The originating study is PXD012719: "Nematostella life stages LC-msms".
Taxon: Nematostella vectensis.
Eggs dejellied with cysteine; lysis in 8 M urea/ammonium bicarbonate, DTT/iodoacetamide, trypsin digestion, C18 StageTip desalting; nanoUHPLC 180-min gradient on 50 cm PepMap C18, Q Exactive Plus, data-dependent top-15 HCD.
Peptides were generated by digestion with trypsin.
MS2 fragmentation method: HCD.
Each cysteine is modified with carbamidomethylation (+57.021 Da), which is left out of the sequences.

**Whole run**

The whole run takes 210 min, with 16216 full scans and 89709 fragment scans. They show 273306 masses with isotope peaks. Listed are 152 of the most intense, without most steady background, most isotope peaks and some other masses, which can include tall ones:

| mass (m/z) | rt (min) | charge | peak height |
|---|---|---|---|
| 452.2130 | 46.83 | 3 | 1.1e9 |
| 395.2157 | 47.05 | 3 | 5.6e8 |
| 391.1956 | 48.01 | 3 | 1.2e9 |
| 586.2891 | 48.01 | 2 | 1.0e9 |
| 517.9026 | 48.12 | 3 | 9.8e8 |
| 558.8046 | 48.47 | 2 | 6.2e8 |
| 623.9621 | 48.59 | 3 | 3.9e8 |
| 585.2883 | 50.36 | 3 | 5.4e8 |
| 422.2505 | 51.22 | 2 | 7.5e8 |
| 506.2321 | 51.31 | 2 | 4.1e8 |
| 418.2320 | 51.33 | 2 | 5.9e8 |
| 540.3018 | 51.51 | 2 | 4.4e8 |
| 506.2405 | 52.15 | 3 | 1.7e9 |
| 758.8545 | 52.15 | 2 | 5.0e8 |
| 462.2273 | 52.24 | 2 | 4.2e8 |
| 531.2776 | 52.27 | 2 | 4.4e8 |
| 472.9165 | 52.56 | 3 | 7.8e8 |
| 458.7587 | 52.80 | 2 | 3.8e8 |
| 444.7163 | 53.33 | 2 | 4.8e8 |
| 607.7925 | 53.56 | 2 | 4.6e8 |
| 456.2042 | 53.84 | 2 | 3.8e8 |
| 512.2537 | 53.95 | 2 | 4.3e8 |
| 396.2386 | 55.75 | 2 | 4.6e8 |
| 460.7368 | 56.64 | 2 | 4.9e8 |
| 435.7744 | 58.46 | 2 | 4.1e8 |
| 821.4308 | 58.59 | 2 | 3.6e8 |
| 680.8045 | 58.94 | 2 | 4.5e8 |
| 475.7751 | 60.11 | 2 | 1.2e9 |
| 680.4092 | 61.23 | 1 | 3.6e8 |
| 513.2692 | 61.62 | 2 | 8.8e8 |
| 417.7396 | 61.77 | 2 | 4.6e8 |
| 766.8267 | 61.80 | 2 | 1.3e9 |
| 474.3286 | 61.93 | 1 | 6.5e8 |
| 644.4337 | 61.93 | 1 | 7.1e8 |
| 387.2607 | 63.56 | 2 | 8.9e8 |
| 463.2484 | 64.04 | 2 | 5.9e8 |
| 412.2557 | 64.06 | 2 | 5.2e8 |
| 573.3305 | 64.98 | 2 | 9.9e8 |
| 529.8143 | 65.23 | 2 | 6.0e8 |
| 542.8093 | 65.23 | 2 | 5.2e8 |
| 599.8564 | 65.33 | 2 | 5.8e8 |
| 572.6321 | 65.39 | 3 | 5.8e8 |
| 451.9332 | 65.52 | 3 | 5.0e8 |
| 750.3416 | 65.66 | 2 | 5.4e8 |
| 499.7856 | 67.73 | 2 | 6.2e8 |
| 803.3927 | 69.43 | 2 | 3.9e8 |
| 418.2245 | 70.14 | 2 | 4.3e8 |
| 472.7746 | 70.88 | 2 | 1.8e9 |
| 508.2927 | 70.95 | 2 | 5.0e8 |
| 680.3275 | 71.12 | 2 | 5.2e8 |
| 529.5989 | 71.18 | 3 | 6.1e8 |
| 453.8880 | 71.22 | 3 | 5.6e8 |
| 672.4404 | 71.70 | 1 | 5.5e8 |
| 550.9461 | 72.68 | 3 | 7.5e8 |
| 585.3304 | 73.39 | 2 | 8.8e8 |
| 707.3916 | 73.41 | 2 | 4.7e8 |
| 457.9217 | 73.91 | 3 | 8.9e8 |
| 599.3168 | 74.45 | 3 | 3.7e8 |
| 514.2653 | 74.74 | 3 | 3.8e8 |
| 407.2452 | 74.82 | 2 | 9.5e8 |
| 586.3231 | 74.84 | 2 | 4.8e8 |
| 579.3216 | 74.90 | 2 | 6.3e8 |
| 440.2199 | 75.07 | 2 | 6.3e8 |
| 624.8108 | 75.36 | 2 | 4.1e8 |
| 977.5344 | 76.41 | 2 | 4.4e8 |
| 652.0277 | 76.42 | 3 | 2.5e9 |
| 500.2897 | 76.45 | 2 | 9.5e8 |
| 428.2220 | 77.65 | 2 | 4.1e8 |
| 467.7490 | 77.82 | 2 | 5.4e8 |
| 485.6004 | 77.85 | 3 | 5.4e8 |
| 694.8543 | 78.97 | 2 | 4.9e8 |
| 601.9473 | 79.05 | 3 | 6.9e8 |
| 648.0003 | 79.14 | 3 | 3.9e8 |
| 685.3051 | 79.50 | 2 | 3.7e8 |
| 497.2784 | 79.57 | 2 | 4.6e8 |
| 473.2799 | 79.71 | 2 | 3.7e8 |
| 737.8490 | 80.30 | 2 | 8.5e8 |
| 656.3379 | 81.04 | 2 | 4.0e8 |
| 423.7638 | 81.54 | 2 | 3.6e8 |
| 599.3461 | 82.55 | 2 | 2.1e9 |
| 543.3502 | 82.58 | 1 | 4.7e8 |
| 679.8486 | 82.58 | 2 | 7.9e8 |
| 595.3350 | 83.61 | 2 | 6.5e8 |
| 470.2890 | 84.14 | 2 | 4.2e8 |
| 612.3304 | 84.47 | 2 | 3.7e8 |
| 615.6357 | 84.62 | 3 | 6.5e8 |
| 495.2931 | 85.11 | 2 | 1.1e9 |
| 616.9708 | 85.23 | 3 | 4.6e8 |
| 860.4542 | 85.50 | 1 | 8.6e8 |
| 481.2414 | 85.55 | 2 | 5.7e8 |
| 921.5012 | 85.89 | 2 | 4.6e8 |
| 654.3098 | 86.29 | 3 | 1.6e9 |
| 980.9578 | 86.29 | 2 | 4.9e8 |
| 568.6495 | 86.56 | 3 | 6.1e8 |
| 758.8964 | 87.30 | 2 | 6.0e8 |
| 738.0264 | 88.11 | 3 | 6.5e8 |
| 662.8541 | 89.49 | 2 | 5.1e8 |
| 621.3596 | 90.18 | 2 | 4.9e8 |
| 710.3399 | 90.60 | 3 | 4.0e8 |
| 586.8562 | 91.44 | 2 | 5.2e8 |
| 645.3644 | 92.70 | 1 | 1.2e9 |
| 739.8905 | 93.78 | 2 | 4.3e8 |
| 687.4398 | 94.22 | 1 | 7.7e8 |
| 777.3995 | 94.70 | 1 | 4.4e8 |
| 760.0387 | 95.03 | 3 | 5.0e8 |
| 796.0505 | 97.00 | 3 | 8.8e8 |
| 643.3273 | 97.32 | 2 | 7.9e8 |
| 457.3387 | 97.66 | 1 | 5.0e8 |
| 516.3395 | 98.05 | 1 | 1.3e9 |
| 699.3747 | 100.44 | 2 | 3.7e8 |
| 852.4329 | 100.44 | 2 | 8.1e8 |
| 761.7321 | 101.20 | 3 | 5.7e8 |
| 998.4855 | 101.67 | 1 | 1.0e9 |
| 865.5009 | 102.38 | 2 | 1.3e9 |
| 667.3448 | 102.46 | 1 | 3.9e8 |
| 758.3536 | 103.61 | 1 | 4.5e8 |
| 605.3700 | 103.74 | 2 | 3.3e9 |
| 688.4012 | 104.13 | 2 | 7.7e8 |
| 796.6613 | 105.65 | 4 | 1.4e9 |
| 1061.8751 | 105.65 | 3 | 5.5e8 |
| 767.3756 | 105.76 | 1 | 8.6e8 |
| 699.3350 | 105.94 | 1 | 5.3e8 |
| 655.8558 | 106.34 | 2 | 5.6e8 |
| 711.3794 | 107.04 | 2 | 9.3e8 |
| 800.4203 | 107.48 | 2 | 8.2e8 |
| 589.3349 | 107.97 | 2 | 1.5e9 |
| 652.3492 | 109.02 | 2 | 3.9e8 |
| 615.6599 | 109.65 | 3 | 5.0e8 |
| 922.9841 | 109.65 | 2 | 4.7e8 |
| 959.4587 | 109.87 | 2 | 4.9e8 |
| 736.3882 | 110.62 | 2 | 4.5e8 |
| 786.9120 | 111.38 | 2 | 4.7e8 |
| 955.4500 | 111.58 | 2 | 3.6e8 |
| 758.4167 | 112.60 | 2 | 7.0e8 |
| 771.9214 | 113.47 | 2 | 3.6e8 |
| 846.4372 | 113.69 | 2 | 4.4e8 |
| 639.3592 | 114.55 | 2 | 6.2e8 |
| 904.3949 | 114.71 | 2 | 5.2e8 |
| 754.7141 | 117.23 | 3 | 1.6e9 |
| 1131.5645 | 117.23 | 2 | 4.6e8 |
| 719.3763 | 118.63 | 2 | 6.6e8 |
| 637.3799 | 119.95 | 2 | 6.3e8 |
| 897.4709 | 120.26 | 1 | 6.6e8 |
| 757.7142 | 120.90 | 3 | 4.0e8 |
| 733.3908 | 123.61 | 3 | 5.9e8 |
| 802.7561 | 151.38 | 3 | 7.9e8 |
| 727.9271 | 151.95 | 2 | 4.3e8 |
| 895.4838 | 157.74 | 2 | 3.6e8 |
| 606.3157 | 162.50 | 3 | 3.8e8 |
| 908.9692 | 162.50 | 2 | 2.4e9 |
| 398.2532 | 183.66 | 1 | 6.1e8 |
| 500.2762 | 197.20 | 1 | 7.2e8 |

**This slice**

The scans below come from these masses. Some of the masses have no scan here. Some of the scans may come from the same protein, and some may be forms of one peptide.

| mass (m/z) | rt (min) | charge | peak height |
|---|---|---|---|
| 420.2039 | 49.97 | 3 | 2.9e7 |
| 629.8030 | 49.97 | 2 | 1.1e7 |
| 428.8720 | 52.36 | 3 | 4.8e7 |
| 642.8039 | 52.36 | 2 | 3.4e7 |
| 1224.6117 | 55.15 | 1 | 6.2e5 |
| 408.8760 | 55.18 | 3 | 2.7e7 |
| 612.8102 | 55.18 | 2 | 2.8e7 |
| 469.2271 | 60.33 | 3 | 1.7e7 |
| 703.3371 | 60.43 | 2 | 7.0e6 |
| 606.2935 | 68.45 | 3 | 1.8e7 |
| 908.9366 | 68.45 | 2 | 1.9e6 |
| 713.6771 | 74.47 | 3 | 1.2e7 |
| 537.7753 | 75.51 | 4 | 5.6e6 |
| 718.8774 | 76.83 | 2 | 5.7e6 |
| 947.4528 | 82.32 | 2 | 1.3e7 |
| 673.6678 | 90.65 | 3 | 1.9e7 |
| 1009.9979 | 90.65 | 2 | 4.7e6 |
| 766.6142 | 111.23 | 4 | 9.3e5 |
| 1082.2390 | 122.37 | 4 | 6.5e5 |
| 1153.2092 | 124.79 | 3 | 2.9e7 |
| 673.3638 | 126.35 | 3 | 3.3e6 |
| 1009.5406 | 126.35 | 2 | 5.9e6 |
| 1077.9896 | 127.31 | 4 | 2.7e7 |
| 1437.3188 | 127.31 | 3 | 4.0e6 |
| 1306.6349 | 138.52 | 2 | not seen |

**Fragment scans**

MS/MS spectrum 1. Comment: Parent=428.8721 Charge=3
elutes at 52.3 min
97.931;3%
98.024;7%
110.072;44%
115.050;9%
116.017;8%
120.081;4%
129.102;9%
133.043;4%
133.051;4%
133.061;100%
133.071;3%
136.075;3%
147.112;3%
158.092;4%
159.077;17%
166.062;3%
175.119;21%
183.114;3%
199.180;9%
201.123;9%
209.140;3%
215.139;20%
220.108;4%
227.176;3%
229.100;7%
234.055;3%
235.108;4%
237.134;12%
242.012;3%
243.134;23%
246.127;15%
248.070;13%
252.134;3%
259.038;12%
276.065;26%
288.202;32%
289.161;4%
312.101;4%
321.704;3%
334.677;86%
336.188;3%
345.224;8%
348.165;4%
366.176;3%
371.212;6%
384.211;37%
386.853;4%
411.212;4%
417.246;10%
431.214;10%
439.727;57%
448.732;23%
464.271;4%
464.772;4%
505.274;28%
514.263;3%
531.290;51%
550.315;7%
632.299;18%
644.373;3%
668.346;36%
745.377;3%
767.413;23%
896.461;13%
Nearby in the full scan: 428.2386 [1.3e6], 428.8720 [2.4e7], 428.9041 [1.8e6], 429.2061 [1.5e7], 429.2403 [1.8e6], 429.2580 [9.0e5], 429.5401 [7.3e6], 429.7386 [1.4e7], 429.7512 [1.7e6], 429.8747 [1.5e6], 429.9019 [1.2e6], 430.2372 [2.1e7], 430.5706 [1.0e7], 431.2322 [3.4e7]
First choice: DCIEVHNELR
Confidence: near certain
Source protein: SCP domain-containing protein (NEMVEDRAFT_v1g214210, A7SLP0)
Annotation:
m/z 175.119: y1
m/z 288.202: y2
m/z 417.246: y3
m/z 531.290: y4
m/z 668.346: y5
m/z 334.677: y5 2+
m/z 767.413: y6
m/z 384.211: y6 2+
m/z 896.461: y7
m/z 448.732: y7 2+
m/z 505.274: y8 2+
m/z 276.065: b2
m/z 158.092: y1-NH3
m/z 514.263: y4-NH3
m/z 439.727: y7-H2O 2+
m/z 248.070: a2
m/z 209.140: int(VH-CO)
m/z 215.139: int(IE-CO)
m/z 237.134: int(VH)
m/z 243.134: int(IE)
m/z 348.165: int(EVH-H2O)
m/z 366.176: int(EVH)
m/z 110.072: imm(H)
m/z 133.043: imm(C(cam))

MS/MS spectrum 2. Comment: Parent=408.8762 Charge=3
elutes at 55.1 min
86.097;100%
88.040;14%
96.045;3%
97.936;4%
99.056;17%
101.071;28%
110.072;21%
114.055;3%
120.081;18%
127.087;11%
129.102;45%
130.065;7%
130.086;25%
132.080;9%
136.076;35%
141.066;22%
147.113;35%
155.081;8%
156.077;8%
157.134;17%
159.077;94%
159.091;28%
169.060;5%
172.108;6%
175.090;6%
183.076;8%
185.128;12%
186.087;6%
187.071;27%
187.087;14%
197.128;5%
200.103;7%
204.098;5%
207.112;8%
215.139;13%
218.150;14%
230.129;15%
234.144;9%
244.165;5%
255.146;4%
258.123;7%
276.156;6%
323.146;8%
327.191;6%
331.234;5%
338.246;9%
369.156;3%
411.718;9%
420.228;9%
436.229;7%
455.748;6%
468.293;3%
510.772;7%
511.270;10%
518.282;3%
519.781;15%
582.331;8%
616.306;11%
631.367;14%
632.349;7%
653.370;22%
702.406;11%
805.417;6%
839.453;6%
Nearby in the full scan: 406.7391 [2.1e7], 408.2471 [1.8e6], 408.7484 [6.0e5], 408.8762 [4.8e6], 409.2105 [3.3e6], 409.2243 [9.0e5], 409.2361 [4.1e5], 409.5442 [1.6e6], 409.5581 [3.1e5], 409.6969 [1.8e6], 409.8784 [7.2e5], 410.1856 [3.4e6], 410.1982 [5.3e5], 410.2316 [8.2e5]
First choice: DAQAWANHIAK
Confidence: near certain
Source protein: SCP domain-containing protein (NEMVEDRAFT_v1g214210, A7SLP0)
Annotation:
m/z 147.113: y1
m/z 218.150: y2
m/z 331.234: y3
m/z 468.293: y4
m/z 582.331: y5
m/z 653.370: y6
m/z 327.191: y6 2+
m/z 839.453: y7
m/z 420.228: y7 2+
m/z 455.748: y8 2+
m/z 519.781: y9 2+
m/z 187.071: b2
m/z 129.102: y1-H2O
m/z 130.086: y1-NH3
m/z 411.718: y7-NH3 2+
m/z 169.060: b2-H2O
m/z 88.040: a1
m/z 159.077: a2
m/z 157.134: int(IA-CO)
m/z 172.108: int(AQ-CO)
m/z 185.128: int(IA)
m/z 186.087: int(AN)
m/z 200.103: int(AQ)
m/z 230.129: int(AW-CO)
m/z 258.123: int(AW)
m/z 323.146: int(ANH)
m/z 436.229: int(ANHI)
m/z 86.097: imm(L/I)
m/z 101.071: imm(Q)
m/z 110.072: imm(H)
m/z 159.091: imm(W)

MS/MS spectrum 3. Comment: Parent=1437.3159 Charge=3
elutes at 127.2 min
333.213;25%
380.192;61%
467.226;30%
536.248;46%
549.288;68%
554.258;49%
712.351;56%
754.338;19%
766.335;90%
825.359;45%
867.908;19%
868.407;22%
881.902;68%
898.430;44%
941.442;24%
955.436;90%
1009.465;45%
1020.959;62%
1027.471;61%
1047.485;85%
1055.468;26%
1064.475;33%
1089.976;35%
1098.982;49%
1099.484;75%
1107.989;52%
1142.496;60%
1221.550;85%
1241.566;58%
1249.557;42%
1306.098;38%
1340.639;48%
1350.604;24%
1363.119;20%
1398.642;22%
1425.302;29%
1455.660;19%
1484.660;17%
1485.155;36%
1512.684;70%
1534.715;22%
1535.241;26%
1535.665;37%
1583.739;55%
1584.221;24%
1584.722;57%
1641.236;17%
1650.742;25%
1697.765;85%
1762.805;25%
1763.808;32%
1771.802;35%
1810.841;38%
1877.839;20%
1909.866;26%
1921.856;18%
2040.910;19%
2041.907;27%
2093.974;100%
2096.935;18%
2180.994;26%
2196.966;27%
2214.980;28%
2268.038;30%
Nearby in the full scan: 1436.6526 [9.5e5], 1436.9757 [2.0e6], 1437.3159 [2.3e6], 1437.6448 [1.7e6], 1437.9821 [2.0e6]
First choice: LEHSSPDSRPDQGENLFMSSPGEINAGDVVDEWYSEVSK at M+2
Confidence: near certain
Source protein: SCP domain-containing protein (NEMVEDRAFT_v1g214210, A7SLP0)
Annotation:
m/z 333.213: y3
m/z 549.288: y5
m/z 712.351: y6
m/z 898.430: y7
m/z 1027.471: y8
m/z 1142.496: y9
m/z 1241.566: y10
m/z 1340.639: y11
m/z 1455.660: y12
m/z 1512.684: y13
m/z 1583.739: y14
m/z 1697.765: y15
m/z 1810.841: y16
m/z 2093.974: y19
m/z 1047.485: y19 2+
m/z 2180.994: y20
m/z 2268.038: y21
m/z 1771.802: y32 2+
m/z 1877.839: y34 2+
m/z 380.192: b3
m/z 467.226: b4
m/z 554.258: b5
m/z 766.335: b7
m/z 1009.465: b9
m/z 1221.550: b11
m/z 1535.665: b14
m/z 825.359: b15 2+
m/z 1762.805: b16
m/z 881.902: b16 2+
m/z 1909.866: b17
m/z 955.436: b17 2+
m/z 2040.910: b18
m/z 1020.959: b18 2+
m/z 1064.475: b19 2+
m/z 2214.980: b20
m/z 1107.989: b20 2+
m/z 1249.557: b23 2+
m/z 1306.098: b24 2+
m/z 1363.119: b25 2+
m/z 1398.642: b26 2+
m/z 1484.660: b28 2+
m/z 1641.236: b31 2+
m/z 536.248: b5-H2O
m/z 1055.468: b19-H2O 2+
m/z 2196.966: b20-H2O
m/z 1098.982: b20-H2O 2+
m/z 1099.484: b20-NH3 2+
m/z 1485.155: b28 2+ isotope
m/z 1763.808: b16 isotope
m/z 2041.907: b18 isotope

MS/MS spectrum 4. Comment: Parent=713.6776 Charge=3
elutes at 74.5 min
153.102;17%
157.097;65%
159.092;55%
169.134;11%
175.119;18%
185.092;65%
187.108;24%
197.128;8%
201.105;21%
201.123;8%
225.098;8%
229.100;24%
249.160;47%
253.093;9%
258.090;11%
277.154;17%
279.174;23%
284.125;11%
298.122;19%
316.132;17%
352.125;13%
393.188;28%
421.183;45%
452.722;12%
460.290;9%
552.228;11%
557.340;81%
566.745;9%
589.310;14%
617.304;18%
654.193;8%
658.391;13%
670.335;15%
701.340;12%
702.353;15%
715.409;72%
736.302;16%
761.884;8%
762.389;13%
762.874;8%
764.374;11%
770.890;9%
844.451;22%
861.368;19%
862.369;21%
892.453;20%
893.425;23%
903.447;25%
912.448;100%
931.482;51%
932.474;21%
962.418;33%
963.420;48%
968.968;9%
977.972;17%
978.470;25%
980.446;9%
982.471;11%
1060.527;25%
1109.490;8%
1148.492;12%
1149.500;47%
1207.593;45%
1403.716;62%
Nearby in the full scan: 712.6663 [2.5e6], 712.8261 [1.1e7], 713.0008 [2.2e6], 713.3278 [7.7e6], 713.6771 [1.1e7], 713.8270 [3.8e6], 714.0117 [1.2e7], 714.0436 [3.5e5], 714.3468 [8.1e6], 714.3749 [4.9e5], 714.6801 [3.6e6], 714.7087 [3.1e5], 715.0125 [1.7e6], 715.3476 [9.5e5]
First choice: unidentified

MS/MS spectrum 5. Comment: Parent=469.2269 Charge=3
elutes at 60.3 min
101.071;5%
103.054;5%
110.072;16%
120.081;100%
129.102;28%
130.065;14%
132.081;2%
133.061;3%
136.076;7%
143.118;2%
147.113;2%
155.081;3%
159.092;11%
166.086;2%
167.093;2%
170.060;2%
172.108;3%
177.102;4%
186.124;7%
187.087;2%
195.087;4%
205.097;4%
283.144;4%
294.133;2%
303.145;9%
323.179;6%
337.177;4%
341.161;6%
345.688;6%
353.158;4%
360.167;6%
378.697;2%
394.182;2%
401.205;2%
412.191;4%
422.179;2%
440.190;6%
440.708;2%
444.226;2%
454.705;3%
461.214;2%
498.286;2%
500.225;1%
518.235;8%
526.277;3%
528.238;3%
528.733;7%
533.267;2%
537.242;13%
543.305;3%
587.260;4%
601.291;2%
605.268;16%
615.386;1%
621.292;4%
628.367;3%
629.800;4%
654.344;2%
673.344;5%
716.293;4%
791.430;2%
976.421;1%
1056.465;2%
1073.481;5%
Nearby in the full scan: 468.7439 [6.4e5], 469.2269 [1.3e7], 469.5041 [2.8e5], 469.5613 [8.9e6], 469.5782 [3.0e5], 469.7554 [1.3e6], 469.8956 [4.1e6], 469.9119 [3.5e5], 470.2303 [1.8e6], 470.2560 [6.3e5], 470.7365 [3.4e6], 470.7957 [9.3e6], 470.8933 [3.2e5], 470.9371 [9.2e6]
First choice: FGKPGWQSGTGHF
Confidence: near certain
Source protein: SCP domain-containing protein (NEMVEDRAFT_v1g214210, A7SLP0)
Annotation:
m/z 166.086: y1
m/z 303.145: y2
m/z 360.167: y3
m/z 461.214: y4
m/z 518.235: y5
m/z 605.268: y6
m/z 976.421: y9
m/z 1073.481: y10
m/z 537.242: y10 2+
m/z 601.291: y11 2+
m/z 629.800: y12 2+
m/z 205.097: b2
m/z 673.344: b6
m/z 337.177: b6 2+
m/z 401.205: b7 2+
m/z 500.225: y5-H2O
m/z 587.260: y6-H2O
m/z 294.133: y6-H2O 2+
m/z 716.293: y7-NH3
m/z 528.238: y10-H2O 2+
m/z 528.733: y10-NH3 2+
m/z 621.292: y12-NH3 2+
m/z 187.087: b2-H2O
m/z 177.102: a2
m/z 155.081: int(PG)
m/z 167.093: int(GH-CO)
m/z 186.124: int(GK)
m/z 195.087: int(GH)
m/z 341.161: int(PGW)
m/z 353.158: int(GTGH)
m/z 101.071: imm(Q)
m/z 110.072: imm(H)
m/z 120.081: imm(F)
m/z 159.092: imm(W)

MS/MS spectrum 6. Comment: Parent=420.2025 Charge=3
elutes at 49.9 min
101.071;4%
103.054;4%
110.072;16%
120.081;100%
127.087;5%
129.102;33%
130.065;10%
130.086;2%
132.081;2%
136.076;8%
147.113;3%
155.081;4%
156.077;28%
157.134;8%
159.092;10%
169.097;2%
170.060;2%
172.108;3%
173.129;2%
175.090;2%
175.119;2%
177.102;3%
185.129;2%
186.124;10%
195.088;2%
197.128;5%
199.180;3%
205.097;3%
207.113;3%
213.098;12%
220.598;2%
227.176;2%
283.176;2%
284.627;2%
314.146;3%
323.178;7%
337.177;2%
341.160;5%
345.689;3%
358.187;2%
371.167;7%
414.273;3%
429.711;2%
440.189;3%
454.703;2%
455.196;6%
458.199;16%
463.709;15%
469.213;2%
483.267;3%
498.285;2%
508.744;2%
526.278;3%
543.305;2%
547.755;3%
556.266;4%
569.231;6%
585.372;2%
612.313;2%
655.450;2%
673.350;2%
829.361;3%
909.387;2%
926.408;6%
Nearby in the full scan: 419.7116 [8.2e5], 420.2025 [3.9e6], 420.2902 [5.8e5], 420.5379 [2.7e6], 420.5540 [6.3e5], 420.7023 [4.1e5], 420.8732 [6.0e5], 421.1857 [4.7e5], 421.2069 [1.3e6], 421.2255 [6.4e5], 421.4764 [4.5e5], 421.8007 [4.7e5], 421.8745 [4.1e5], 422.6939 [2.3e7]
Compared with scan 5, this peptide measures about 147.07 Da lighter. The peaks in common include that scan's b2, b6 and b6 2+. Moved by the same mass: that scan's y2 to 156.077 (y1 here), y3 to 213.098 (y2 here), y4 to 314.146 (y3 here), y5 to 371.167 (y4 here), y6 to 458.199 (y5 here).
First choice: FGKPGWQSGTGH
Confidence: near certain
Source protein: SCP domain-containing protein (NEMVEDRAFT_v1g214210, A7SLP0)
Annotation:
m/z 156.077: y1
m/z 213.098: y2
m/z 314.146: y3
m/z 371.167: y4
m/z 458.199: y5
m/z 829.361: y8
m/z 926.408: y9
m/z 463.709: y9 2+
m/z 556.266: y11 2+
m/z 205.097: b2
m/z 673.350: b6
m/z 337.177: b6 2+
m/z 195.088: y2-H2O
m/z 440.189: y5-H2O
m/z 220.598: y5-H2O 2+
m/z 569.231: y6-NH3
m/z 284.627: y6-H2O 2+
m/z 909.387: y9-NH3
m/z 454.703: y9-H2O 2+
m/z 455.196: y9-NH3 2+
m/z 547.755: y11-NH3 2+
m/z 207.113: b4-NH3 2+
m/z 177.102: a2
m/z 127.087: int(PG-CO)
m/z 155.081: int(PG)
m/z 186.124: int(GK)
m/z 283.176: int(GKP)
m/z 341.160: int(PGW)
m/z 101.071: imm(Q)
m/z 110.072: imm(H)
m/z 120.081: imm(F)
m/z 159.092: imm(W)

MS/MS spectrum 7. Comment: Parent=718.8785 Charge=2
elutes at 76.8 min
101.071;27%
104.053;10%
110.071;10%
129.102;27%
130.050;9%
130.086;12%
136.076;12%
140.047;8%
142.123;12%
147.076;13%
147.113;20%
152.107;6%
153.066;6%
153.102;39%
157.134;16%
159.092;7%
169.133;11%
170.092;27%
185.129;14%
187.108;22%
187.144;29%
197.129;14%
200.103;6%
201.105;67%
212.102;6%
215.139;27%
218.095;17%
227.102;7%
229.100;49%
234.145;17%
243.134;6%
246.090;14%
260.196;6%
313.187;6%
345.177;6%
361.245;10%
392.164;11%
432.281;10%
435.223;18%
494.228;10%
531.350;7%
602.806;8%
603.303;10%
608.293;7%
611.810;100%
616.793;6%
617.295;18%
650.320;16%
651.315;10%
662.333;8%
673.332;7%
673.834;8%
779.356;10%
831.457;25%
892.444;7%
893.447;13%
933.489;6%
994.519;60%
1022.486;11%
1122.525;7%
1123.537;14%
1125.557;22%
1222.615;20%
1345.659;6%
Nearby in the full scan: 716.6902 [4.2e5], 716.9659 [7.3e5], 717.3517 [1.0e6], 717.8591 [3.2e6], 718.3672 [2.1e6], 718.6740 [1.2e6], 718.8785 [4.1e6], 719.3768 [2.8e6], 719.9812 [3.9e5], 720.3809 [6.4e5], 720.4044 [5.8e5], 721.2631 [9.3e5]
First choice: LTPMYNGEVATLK
Confidence: near certain
Source protein: Ig-like domain-containing protein (NEMVEDRAFT_v1g60863, A7RGL5)
Annotation:
m/z 147.113: y1
m/z 260.196: y2
m/z 361.245: y3
m/z 432.281: y4
m/z 531.350: y5
m/z 831.457: y8
m/z 994.519: y9
m/z 1125.557: y10
m/z 1222.615: y11
m/z 611.810: y11 2+
m/z 662.333: y12 2+
m/z 215.139: b2
m/z 129.102: y1-H2O
m/z 130.086: y1-NH3
m/z 602.806: y11-H2O 2+
m/z 197.129: b2-H2O
m/z 187.144: a2
m/z 392.164: int(PMY)
m/z 104.053: imm(M)
m/z 136.076: imm(Y)
m/z 603.303: y11-H2O 2+ isotope

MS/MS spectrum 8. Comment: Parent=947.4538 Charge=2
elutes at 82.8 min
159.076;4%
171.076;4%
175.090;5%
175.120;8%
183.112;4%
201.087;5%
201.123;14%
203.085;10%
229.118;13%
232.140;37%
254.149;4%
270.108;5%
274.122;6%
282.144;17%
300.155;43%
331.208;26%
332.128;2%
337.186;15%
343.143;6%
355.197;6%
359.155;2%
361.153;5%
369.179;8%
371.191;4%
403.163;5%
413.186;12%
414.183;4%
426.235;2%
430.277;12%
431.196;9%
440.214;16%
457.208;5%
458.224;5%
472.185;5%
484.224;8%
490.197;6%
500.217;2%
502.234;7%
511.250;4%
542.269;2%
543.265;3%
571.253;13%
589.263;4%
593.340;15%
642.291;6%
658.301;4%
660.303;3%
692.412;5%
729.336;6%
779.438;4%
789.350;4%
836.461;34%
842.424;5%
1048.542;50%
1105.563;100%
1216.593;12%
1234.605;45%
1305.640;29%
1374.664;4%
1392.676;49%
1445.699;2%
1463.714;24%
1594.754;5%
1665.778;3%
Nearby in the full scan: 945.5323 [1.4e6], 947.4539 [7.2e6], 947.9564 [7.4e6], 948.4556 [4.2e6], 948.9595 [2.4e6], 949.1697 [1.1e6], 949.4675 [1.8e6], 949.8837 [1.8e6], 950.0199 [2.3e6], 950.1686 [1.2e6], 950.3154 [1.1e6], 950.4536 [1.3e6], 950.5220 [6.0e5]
First choice: EVAMASAEGPDGSVYVVGR
Confidence: near certain
Source protein: SCP domain-containing protein (NEMVEDRAFT_v1g214210, A7SLP0)
Annotation:
m/z 175.120: y1
m/z 232.140: y2
m/z 331.208: y3
m/z 430.277: y4
m/z 593.340: y5
m/z 692.412: y6
m/z 779.438: y7
m/z 836.461: y8
m/z 1048.542: y10
m/z 1105.563: y11
m/z 1234.605: y12
m/z 1305.640: y13
m/z 1392.676: y14
m/z 1463.714: y15
m/z 1594.754: y16
m/z 1665.778: y17
m/z 229.118: b2
m/z 300.155: b3
m/z 431.196: b4
m/z 502.234: b5
m/z 589.263: b6
m/z 660.303: b7
m/z 789.350: b8
m/z 1216.593: y12-H2O
m/z 1374.664: y14-H2O
m/z 1445.699: y15-H2O
m/z 282.144: b3-H2O
m/z 413.186: b4-H2O
m/z 484.224: b5-H2O
m/z 571.253: b6-H2O
m/z 642.291: b7-H2O
m/z 201.123: a2
m/z 159.076: int(AS)
m/z 175.090: int(AM-CO)
m/z 201.087: int(AE)
m/z 203.085: int(AM)
m/z 270.108: int(GPD)
m/z 274.122: int(AMA)
m/z 359.155: int(ASAE)
m/z 361.153: int(AMAS)

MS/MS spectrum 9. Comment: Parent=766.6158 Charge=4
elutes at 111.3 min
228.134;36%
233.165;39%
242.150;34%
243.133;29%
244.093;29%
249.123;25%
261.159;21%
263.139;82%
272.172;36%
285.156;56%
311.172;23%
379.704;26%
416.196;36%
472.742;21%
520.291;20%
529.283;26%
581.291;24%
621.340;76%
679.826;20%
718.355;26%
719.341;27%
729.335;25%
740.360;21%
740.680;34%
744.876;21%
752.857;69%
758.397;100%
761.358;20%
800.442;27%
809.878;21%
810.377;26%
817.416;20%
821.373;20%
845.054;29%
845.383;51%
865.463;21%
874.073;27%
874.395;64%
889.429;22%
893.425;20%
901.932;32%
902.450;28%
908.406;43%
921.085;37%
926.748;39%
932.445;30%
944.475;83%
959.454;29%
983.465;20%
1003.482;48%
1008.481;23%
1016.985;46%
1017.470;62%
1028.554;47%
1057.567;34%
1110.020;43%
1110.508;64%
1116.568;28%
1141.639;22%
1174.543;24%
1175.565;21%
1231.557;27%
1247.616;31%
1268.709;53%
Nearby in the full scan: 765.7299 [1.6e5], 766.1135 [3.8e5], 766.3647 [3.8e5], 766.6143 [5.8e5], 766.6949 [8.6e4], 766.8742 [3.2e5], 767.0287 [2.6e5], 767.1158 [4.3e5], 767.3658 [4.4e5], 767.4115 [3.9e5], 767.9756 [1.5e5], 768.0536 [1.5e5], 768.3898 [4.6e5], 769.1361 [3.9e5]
First choice: LGLGTSANEWDDSSKDEAQIWHTMLTR at M+2
Confidence: near certain
Source protein: C2 domain-containing protein (NEMVEDRAFT_v1g297, A7T2P9)
Annotation:
m/z 520.291: y4
m/z 621.340: y5
m/z 311.172: y5 2+
m/z 758.397: y6
m/z 379.704: y6 2+
m/z 944.475: y7
m/z 472.742: y7 2+
m/z 1057.567: y8
m/z 529.283: y8 2+
m/z 901.932: y15 2+
m/z 959.454: y16 2+
m/z 1016.985: y17 2+
m/z 1110.020: y18 2+
m/z 1174.543: y19 2+
m/z 1231.557: y20 2+
m/z 821.373: y20 3+
m/z 845.054: y21 3+
m/z 874.073: y22 3+
m/z 926.748: y24 3+
m/z 983.465: y26 3+
m/z 893.425: y15-NH3 2+
m/z 228.134: int(GLG)
m/z 845.383: y21 3+ isotope

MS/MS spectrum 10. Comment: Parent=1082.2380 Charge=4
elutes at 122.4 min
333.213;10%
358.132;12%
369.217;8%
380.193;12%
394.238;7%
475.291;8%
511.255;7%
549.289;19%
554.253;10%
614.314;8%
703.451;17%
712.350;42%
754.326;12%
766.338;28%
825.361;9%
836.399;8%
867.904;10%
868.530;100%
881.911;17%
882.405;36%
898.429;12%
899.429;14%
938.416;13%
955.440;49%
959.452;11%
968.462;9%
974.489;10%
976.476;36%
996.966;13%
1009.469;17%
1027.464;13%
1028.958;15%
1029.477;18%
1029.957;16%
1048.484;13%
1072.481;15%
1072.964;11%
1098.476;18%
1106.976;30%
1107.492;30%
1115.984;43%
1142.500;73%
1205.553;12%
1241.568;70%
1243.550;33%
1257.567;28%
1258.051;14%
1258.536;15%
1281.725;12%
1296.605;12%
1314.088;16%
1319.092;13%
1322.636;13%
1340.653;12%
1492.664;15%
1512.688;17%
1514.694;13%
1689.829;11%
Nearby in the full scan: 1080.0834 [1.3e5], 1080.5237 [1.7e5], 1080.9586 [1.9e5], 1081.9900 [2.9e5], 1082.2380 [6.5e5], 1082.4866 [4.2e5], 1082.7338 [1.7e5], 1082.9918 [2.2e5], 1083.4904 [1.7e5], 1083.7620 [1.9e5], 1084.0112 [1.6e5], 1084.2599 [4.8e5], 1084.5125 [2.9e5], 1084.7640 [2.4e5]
First choice: LEHSSPDSRPDQGENLFM(+15.99)SSPGEINAGDVVDEWYSEVSK at M+2
Confidence: very likely
Source protein: SCP domain-containing protein (NEMVEDRAFT_v1g214210, A7SLP0)
Annotation:
m/z 333.213: y3
m/z 549.289: y5
m/z 712.350: y6
m/z 898.429: y7
m/z 1027.464: y8
m/z 1142.500: y9
m/z 1241.568: y10
m/z 1512.688: y13
m/z 380.193: b3
m/z 554.253: b5
m/z 766.338: b7
m/z 1009.469: b9
m/z 825.361: b15 2+
m/z 881.911: b16 2+
m/z 955.440: b17 2+
m/z 1028.958: b18 2+
m/z 1072.481: b19 2+
m/z 1115.984: b20 2+
m/z 1314.088: b24 2+
m/z 1492.664: b28 2+
m/z 1322.636: y11-H2O
m/z 1106.976: b20-H2O 2+
m/z 511.255: int(PGEIN)
m/z 882.405: b16 2+ isotope
m/z 899.429: y7 isotope

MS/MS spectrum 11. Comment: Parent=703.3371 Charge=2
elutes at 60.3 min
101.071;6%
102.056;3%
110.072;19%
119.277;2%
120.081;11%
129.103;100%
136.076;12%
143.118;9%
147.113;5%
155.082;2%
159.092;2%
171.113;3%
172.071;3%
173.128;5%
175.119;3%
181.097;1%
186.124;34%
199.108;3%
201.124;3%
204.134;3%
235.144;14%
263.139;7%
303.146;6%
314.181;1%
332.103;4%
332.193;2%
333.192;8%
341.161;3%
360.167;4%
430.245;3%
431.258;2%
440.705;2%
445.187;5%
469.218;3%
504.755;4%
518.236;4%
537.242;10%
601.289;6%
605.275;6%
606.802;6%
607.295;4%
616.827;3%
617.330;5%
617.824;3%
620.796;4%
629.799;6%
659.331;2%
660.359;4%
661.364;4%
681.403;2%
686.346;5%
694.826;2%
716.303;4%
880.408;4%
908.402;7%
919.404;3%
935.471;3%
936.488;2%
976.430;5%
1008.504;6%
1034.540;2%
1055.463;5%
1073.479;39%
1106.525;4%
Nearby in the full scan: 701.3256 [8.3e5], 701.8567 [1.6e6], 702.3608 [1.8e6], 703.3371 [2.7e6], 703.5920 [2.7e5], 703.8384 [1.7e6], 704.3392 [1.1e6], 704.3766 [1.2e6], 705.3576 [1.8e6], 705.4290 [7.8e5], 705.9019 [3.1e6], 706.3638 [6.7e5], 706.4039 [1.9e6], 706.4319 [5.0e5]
Same neutral mass as scan 5, at another charge and at about the same time. Shared peaks include scan 5's y2, y3, y5, y9, y10, y10 2+, y11 2+ and y12 2+.
First choice: FGKPGWQSGTGHF
Confidence: near certain
Source protein: SCP domain-containing protein (NEMVEDRAFT_v1g214210, A7SLP0)
Annotation:
m/z 303.146: y2
m/z 360.167: y3
m/z 518.236: y5
m/z 919.404: y8
m/z 976.430: y9
m/z 1073.479: y10
m/z 537.242: y10 2+
m/z 601.289: y11 2+
m/z 629.799: y12 2+
m/z 333.192: b3
m/z 430.245: b4
m/z 620.796: b12 2+
m/z 716.303: y7-NH3
m/z 1055.463: y10-H2O
m/z 694.826: precursor-NH3 2+
m/z 341.161: int(PGW)
m/z 469.218: int(PGWQ)
m/z 101.071: imm(Q)
m/z 110.072: imm(H)
m/z 120.081: imm(F)
m/z 159.092: imm(W)

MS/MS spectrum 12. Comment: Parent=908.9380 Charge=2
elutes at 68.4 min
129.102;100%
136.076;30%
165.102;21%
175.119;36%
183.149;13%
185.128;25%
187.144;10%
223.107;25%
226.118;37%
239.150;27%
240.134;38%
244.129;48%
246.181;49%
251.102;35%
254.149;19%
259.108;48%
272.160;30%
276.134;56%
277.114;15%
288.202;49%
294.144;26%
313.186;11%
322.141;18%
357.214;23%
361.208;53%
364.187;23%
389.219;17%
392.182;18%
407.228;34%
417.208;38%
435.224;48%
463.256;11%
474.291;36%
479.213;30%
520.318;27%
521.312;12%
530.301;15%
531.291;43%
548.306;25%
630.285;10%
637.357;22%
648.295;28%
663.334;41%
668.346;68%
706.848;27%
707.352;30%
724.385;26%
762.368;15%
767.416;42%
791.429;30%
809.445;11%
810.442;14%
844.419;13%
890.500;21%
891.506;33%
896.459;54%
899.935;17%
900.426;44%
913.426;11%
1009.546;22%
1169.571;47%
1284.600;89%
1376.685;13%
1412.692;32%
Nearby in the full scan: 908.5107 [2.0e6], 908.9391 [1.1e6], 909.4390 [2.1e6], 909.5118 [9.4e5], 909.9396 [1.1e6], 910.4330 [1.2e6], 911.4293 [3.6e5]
Relative to scan 1, the neutral mass is about 532.27 Da heavier. Recurring here: that scan's y1, y2, y4, y5, y6 and y7.
First choice: (+42.01)-SFQKDCIEVHNELR
Confidence: near certain
Source protein: SCP domain-containing protein (NEMVEDRAFT_v1g214210, A7SLP0)
Annotation:
m/z 175.119: y1
m/z 288.202: y2
m/z 531.291: y4
m/z 668.346: y5
m/z 767.416: y6
m/z 896.459: y7
m/z 1009.546: y8
m/z 1169.571: y9
m/z 1284.600: y10
m/z 1412.692: y11
m/z 706.848: y11 2+
m/z 844.419: y13 2+
m/z 648.295: b5
m/z 762.368: y12-NH3 2+
m/z 259.108: b2-H2O
m/z 630.285: b5-H2O
m/z 899.935: precursor-H2O 2+
m/z 900.426: precursor-NH3 2+
m/z 707.352: y11 2+ isotope

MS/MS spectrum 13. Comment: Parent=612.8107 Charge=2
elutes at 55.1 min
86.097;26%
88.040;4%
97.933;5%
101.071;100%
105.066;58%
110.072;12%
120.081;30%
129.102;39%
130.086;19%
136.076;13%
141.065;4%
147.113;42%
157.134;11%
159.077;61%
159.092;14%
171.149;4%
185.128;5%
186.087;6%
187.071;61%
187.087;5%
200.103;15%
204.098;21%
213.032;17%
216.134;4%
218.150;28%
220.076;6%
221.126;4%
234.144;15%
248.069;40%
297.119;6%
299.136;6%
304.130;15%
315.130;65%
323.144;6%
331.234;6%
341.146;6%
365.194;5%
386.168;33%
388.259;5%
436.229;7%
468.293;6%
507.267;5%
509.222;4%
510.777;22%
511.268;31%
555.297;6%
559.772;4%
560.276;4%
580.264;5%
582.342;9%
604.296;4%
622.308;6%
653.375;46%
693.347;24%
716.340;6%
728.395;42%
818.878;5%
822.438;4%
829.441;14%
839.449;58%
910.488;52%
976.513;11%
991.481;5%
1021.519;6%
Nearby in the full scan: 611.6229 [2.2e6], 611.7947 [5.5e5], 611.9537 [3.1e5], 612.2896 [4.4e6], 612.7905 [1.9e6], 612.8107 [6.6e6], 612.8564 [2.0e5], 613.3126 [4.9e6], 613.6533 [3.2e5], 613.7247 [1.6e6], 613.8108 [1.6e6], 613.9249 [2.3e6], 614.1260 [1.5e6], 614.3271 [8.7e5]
Same neutral mass as scan 2, in a different charge state and at about the same time. Recurring here: scan 2's b2, y1, y2, y3, y4, y5, y6 and y7.
First choice: DAQAWANHIAK
Confidence: near certain
Source protein: SCP domain-containing protein (NEMVEDRAFT_v1g214210, A7SLP0)
Annotation:
m/z 147.113: y1
m/z 218.150: y2
m/z 331.234: y3
m/z 468.293: y4
m/z 582.342: y5
m/z 653.375: y6
m/z 839.449: y7
m/z 910.488: y8
m/z 555.297: y10 2+
m/z 187.071: b2
m/z 315.130: b3
m/z 386.168: b4
m/z 129.102: y1-H2O
m/z 130.086: y1-NH3
m/z 1021.519: y9-NH3
m/z 511.268: y9-NH3 2+
m/z 297.119: b3-H2O
m/z 88.040: a1
m/z 159.077: a2
m/z 604.296: precursor-NH3 2+
m/z 157.134: int(IA-CO)
m/z 185.128: int(IA)
m/z 186.087: int(AN)
m/z 200.103: int(AQ)
m/z 323.144: int(ANH)
m/z 365.194: int(NHI)
m/z 436.229: int(ANHI)
m/z 86.097: imm(L/I)
m/z 101.071: imm(Q)
m/z 110.072: imm(H)
m/z 159.092: imm(W)

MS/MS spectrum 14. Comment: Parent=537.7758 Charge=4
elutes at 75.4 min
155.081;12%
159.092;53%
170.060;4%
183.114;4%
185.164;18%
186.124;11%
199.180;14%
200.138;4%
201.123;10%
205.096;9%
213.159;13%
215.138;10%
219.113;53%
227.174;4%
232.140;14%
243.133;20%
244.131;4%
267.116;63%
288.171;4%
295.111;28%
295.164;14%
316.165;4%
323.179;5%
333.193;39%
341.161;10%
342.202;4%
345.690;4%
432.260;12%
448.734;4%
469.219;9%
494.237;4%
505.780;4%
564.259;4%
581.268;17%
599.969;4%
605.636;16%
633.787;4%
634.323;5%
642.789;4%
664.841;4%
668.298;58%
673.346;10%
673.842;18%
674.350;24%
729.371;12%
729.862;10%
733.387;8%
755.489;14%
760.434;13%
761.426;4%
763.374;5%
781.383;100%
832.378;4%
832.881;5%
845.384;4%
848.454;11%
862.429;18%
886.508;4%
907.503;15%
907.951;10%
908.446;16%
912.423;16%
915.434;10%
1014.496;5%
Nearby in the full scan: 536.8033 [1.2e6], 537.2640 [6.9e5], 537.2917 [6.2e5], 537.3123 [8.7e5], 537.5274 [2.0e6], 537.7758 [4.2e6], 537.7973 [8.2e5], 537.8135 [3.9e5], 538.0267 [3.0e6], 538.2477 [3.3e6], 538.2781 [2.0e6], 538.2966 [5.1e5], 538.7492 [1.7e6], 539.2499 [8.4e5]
First choice: FGKPGWQSGTGHFTQVVWK at M+1
Confidence: very likely
Source protein: SCP domain-containing protein (NEMVEDRAFT_v1g214210, A7SLP0)
Annotation:
m/z 432.260: y3
m/z 760.434: y6
m/z 907.503: y7
m/z 673.842: y12 2+
m/z 205.096: b2
m/z 333.193: b3
m/z 673.346: b6
m/z 907.951: b17 2+
m/z 605.636: b17 3+
m/z 664.841: y12-H2O 2+
m/z 316.165: b3-NH3
m/z 341.161: int(PGW)
m/z 469.219: int(PGWQ)
m/z 159.092: imm(W)
m/z 674.350: b6 isotope
m/z 908.446: b17 2+ isotope

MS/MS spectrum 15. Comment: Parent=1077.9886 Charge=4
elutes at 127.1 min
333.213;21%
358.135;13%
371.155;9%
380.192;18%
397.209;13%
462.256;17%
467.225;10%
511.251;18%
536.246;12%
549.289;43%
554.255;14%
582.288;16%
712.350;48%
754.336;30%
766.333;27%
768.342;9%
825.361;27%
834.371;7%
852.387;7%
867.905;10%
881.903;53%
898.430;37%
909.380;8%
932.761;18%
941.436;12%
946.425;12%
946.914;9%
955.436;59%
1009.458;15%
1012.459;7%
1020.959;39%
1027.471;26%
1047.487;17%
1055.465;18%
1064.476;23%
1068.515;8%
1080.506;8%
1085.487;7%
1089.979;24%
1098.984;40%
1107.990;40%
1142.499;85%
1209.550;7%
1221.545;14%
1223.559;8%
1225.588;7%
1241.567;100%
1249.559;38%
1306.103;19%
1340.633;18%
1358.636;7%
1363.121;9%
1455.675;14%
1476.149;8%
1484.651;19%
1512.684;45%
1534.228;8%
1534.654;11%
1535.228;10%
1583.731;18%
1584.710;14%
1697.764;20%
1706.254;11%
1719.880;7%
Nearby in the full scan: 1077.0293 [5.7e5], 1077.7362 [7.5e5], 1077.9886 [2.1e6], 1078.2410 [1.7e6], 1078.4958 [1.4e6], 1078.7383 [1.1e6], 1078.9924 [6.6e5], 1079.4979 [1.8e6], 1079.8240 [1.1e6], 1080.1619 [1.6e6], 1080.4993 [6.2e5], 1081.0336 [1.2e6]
First choice: LEHSSPDSRPDQGENLFMSSPGEINAGDVVDEWYSEVSK at M+1
Confidence: near certain
Source protein: SCP domain-containing protein (NEMVEDRAFT_v1g214210, A7SLP0)
Annotation:
m/z 333.213: y3
m/z 462.256: y4
m/z 549.289: y5
m/z 712.350: y6
m/z 898.430: y7
m/z 1027.471: y8
m/z 1142.499: y9
m/z 1241.567: y10
m/z 1340.633: y11
m/z 1455.675: y12
m/z 1512.684: y13
m/z 1583.731: y14
m/z 1697.764: y15
m/z 1047.487: y19 2+
m/z 380.192: b3
m/z 467.225: b4
m/z 554.255: b5
m/z 766.333: b7
m/z 1009.458: b9
m/z 1221.545: b11
m/z 768.342: b14 2+
m/z 825.361: b15 2+
m/z 881.903: b16 2+
m/z 955.436: b17 2+
m/z 1020.959: b18 2+
m/z 1064.476: b19 2+
m/z 1107.990: b20 2+
m/z 1249.559: b23 2+
m/z 1306.103: b24 2+
m/z 1363.121: b25 2+
m/z 932.761: b26 3+
m/z 1484.651: b28 2+
m/z 1223.559: y10-H2O
m/z 536.246: b5-H2O
m/z 946.425: b17-H2O 2+
m/z 946.914: b17-NH3 2+
m/z 1055.465: b19-H2O 2+
m/z 1098.984: b20-H2O 2+
m/z 1476.149: b28-NH3 2+
m/z 358.135: int(NAGD)
m/z 371.155: int(SPGE)
m/z 397.209: int(PGEI)
m/z 511.251: int(PGEIN)
m/z 582.288: int(PGEINA)

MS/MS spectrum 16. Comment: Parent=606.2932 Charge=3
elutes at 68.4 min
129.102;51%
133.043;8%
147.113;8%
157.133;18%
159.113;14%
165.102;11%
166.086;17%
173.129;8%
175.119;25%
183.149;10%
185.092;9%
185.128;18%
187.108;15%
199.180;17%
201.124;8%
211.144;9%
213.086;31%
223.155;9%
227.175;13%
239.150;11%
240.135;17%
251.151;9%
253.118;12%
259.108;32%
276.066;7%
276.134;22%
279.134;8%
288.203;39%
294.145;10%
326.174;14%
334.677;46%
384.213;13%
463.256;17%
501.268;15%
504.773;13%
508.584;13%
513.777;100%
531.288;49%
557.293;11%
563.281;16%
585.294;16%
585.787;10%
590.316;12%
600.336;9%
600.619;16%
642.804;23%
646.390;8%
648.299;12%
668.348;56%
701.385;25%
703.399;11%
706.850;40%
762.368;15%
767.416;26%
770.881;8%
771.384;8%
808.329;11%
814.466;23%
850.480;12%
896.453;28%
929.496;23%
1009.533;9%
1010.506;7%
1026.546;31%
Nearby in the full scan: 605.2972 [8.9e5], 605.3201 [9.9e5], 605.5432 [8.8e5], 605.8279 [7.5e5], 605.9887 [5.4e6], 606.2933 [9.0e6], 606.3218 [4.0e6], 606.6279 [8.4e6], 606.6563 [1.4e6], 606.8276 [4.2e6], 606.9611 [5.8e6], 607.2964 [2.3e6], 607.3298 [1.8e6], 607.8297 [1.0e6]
The same neutral mass as scan 12, at another charge and at about the same time. Shared peaks include that scan's b5, y1, y2, y4, y5, y6, y7 and y11 2+.
First choice: (+42.01)-SFQKDCIEVHNELR
Confidence: near certain
Source protein: SCP domain-containing protein (NEMVEDRAFT_v1g214210, A7SLP0)
Annotation:
m/z 175.119: y1
m/z 288.203: y2
m/z 531.288: y4
m/z 668.348: y5
m/z 334.677: y5 2+
m/z 767.416: y6
m/z 384.213: y6 2+
m/z 896.453: y7
m/z 585.294: y9 2+
m/z 642.804: y10 2+
m/z 706.850: y11 2+
m/z 770.881: y12 2+
m/z 563.281: y13 3+
m/z 648.299: b5
m/z 808.329: b6
m/z 762.368: y12-NH3 2+
m/z 259.108: b2-H2O
m/z 600.619: precursor-NH3 3+
m/z 133.043: imm(C(cam))
m/z 771.384: y12 2+ isotope

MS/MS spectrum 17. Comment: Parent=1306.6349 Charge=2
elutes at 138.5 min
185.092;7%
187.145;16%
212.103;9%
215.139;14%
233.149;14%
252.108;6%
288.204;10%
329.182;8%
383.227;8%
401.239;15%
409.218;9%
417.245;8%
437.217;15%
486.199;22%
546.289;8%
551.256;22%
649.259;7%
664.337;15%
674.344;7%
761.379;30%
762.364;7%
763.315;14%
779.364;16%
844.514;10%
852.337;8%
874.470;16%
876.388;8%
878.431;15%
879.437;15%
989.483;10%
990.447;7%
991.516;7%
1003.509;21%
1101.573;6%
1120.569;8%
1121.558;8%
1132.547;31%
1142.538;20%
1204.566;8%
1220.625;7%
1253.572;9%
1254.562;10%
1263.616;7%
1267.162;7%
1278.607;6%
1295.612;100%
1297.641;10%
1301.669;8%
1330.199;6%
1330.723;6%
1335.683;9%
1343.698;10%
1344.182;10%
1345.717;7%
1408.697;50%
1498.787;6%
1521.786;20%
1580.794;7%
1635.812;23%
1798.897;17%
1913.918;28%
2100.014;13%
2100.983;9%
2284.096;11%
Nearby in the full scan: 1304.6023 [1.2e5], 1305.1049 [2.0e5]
First choice: TLNPSWDYNLIYEELSQEELR
Confidence: near certain
Source protein: C2 domain-containing protein (NEMVEDRAFT_v1g297, A7T2P9)
Annotation:
m/z 288.204: y2
m/z 417.245: y3
m/z 546.289: y4
m/z 674.344: y5
m/z 761.379: y6
m/z 874.470: y7
m/z 1003.509: y8
m/z 1132.547: y9
m/z 1295.612: y10
m/z 1408.697: y11
m/z 1521.786: y12
m/z 1635.812: y13
m/z 1798.897: y14
m/z 1913.918: y15
m/z 2100.014: y16
m/z 2284.096: y18
m/z 1142.538: y18 2+
m/z 215.139: b2
m/z 329.182: b3
m/z 1204.566: b10
m/z 1278.607: y10-NH3
m/z 187.145: a2
m/z 1297.641: precursor-H2O 2+
m/z 185.092: int(PS)
m/z 212.103: int(NP)
m/z 486.199: int(PSWD)
m/z 649.259: int(PSWDY)

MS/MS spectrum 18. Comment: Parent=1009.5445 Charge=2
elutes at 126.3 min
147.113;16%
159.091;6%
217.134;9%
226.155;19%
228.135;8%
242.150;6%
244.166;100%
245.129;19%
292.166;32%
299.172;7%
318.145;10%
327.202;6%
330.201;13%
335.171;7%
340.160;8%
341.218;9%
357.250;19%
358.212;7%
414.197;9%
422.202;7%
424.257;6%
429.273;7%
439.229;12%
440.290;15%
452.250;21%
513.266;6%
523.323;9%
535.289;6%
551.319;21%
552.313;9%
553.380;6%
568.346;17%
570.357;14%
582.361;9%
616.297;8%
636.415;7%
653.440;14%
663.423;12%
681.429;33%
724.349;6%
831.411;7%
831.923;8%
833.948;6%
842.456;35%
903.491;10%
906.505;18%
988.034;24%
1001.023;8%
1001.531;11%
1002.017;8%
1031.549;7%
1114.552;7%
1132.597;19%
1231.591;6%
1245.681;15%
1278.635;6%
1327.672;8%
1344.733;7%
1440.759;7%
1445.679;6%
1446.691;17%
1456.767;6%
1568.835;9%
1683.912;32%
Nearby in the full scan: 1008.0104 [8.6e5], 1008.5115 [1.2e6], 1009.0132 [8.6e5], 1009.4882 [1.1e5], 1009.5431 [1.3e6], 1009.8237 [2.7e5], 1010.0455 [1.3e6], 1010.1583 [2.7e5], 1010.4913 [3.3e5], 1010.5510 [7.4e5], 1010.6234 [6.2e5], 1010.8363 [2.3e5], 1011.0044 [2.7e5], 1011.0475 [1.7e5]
First choice: (+43.01)-YKPAGNVLTQFADNVLPK
Confidence: very likely
Source protein: SCP domain-containing protein (NEMVEDRAFT_v1g214210, A7SLP0)
Annotation:
m/z 147.113: y1
m/z 244.166: y2
m/z 357.250: y3
m/z 570.357: y5
m/z 903.491: y8
m/z 1031.549: y9
m/z 1132.597: y10
m/z 1245.681: y11
m/z 1344.733: y12
m/z 1683.912: y16
m/z 842.456: y16 2+
m/z 906.505: y17 2+
m/z 335.171: b2
m/z 831.411: b15 2+
m/z 226.155: y2-H2O
m/z 1568.835: y15-H2O
m/z 833.948: y16-NH3 2+
m/z 318.145: b2-NH3
m/z 1001.023: precursor-NH3 2+
m/z 327.202: int(NVL)
m/z 340.160: int(PAGN)
m/z 424.257: int(NVLP)
m/z 439.229: int(PAGNV)
m/z 552.313: int(PAGNVL)
m/z 1001.531: precursor-NH3 2+ isotope

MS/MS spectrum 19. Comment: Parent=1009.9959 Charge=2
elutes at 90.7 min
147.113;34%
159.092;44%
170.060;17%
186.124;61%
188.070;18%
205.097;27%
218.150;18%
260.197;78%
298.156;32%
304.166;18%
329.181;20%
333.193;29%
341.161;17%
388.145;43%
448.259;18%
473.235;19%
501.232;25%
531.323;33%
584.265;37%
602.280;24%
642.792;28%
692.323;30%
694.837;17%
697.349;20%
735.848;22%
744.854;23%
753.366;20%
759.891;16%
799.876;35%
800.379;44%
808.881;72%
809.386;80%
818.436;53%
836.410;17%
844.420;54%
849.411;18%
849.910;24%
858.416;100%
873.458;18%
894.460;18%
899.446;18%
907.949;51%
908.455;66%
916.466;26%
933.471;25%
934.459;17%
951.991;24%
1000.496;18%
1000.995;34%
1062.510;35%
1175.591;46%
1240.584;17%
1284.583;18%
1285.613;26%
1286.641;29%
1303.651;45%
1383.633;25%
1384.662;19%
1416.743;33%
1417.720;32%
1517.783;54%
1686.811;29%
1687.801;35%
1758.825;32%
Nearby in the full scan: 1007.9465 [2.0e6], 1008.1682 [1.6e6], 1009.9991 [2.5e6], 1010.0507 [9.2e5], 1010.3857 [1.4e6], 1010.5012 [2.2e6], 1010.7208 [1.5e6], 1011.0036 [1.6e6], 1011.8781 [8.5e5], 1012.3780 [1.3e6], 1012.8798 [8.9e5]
Compared with scan 11, the neutral mass is about 613.32 Da heavier. Shared peaks include scan 11's b3. Moved by the same mass: scan 11's y2 to 916.466 (y7 here), y10 to 1686.811 (y15 here).
First choice: FGKPGWQSGTGHFTQVVW
Confidence: near certain
Source protein: SCP domain-containing protein (NEMVEDRAFT_v1g214210, A7SLP0)
Annotation:
m/z 304.166: y2
m/z 916.466: y7
m/z 1686.811: y15
m/z 205.097: b2
m/z 333.193: b3
m/z 473.235: b9 2+
m/z 1240.584: b12
m/z 744.854: b14 2+
m/z 808.881: b15 2+
m/z 858.416: b16 2+
m/z 907.949: b17 2+
m/z 899.446: y7-NH3
m/z 735.848: b14-H2O 2+
m/z 799.876: b15-H2O 2+
m/z 800.379: b15-NH3 2+
m/z 849.411: b16-H2O 2+
m/z 849.910: b16-NH3 2+
m/z 1000.995: precursor-H2O 2+
m/z 329.181: int(TQV)
m/z 341.161: int(PGW)
m/z 159.092: imm(W)
m/z 809.386: b15 2+ isotope
m/z 908.455: b17 2+ isotope
m/z 1687.801: y15 isotope

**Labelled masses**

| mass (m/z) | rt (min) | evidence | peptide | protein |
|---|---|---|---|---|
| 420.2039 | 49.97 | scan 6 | FGKPGWQSGTGH | SCP domain-containing protein (A7SLP0) |
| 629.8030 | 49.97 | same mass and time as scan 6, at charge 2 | FGKPGWQSGTGH | SCP domain-containing protein (A7SLP0) |
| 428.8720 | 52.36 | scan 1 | DCIEVHNELR | SCP domain-containing protein (A7SLP0) |
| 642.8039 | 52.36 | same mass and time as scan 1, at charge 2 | DCIEVHNELR | SCP domain-containing protein (A7SLP0) |
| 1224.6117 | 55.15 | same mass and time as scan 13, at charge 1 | DAQAWANHIAK | SCP domain-containing protein (A7SLP0) |
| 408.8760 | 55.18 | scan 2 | DAQAWANHIAK | SCP domain-containing protein (A7SLP0) |
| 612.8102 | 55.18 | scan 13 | DAQAWANHIAK | SCP domain-containing protein (A7SLP0) |
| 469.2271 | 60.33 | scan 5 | FGKPGWQSGTGHF | SCP domain-containing protein (A7SLP0) |
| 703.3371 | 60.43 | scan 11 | FGKPGWQSGTGHF | SCP domain-containing protein (A7SLP0) |
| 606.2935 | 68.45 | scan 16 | (+42.01)-SFQKDCIEVHNELR | SCP domain-containing protein (A7SLP0) |
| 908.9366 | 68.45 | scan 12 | (+42.01)-SFQKDCIEVHNELR | SCP domain-containing protein (A7SLP0) |
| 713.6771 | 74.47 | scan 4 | unknown | - |
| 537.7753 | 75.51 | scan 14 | FGKPGWQSGTGHFTQVVWK at M+1 | SCP domain-containing protein (A7SLP0) |
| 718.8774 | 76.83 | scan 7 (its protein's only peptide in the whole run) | LTPMYNGEVATLK | Ig-like domain-containing protein (A7RGL5) (rests on one peptide) |
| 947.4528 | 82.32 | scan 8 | EVAMASAEGPDGSVYVVGR | SCP domain-containing protein (A7SLP0) |
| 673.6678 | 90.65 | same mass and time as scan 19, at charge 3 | FGKPGWQSGTGHFTQVVW | SCP domain-containing protein (A7SLP0) |
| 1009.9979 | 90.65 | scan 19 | FGKPGWQSGTGHFTQVVW | SCP domain-containing protein (A7SLP0) |
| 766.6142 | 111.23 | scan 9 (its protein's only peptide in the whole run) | LGLGTSANEWDDSSKDEAQIWHTMLTR at M+2 | C2 domain-containing protein (A7T2P9) (rests on one peptide) |
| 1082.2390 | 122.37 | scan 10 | LEHSSPDSRPDQGENLFM(+15.99)SSPGEINAGDVVDEWYSEVSK at M+2 | SCP domain-containing protein (A7SLP0) |
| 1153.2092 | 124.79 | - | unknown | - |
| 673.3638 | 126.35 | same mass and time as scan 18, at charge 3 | (+43.01)-YKPAGNVLTQFADNVLPK | SCP domain-containing protein (A7SLP0) |
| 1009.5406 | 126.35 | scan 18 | (+43.01)-YKPAGNVLTQFADNVLPK | SCP domain-containing protein (A7SLP0) |
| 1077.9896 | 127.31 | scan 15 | LEHSSPDSRPDQGENLFMSSPGEINAGDVVDEWYSEVSK at M+1 | SCP domain-containing protein (A7SLP0) |
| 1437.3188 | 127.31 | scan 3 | LEHSSPDSRPDQGENLFMSSPGEINAGDVVDEWYSEVSK at M+2 | SCP domain-containing protein (A7SLP0) |
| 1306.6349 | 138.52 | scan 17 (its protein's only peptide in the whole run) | TLNPSWDYNLIYEELSQEELR | C2 domain-containing protein (A7T2P9) (rests on one peptide) |

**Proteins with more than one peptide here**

- Scans 1, 2, 3, 5, 6, 8, 10, 11, 12, 13, 14, 15, 16, 18 and 19: 10 peptides of SCP domain-containing protein (NEMVEDRAFT_v1g214210, A7SLP0). These scans cover residues 2-15, 32-42, 46-84, 87-105 and 109-145 of its 146 residues.
- Scans 9 and 17: 2 peptides of C2 domain-containing protein (NEMVEDRAFT_v1g297, A7T2P9). These scans cover residues 226-246 and 271-297 of its 309 residues.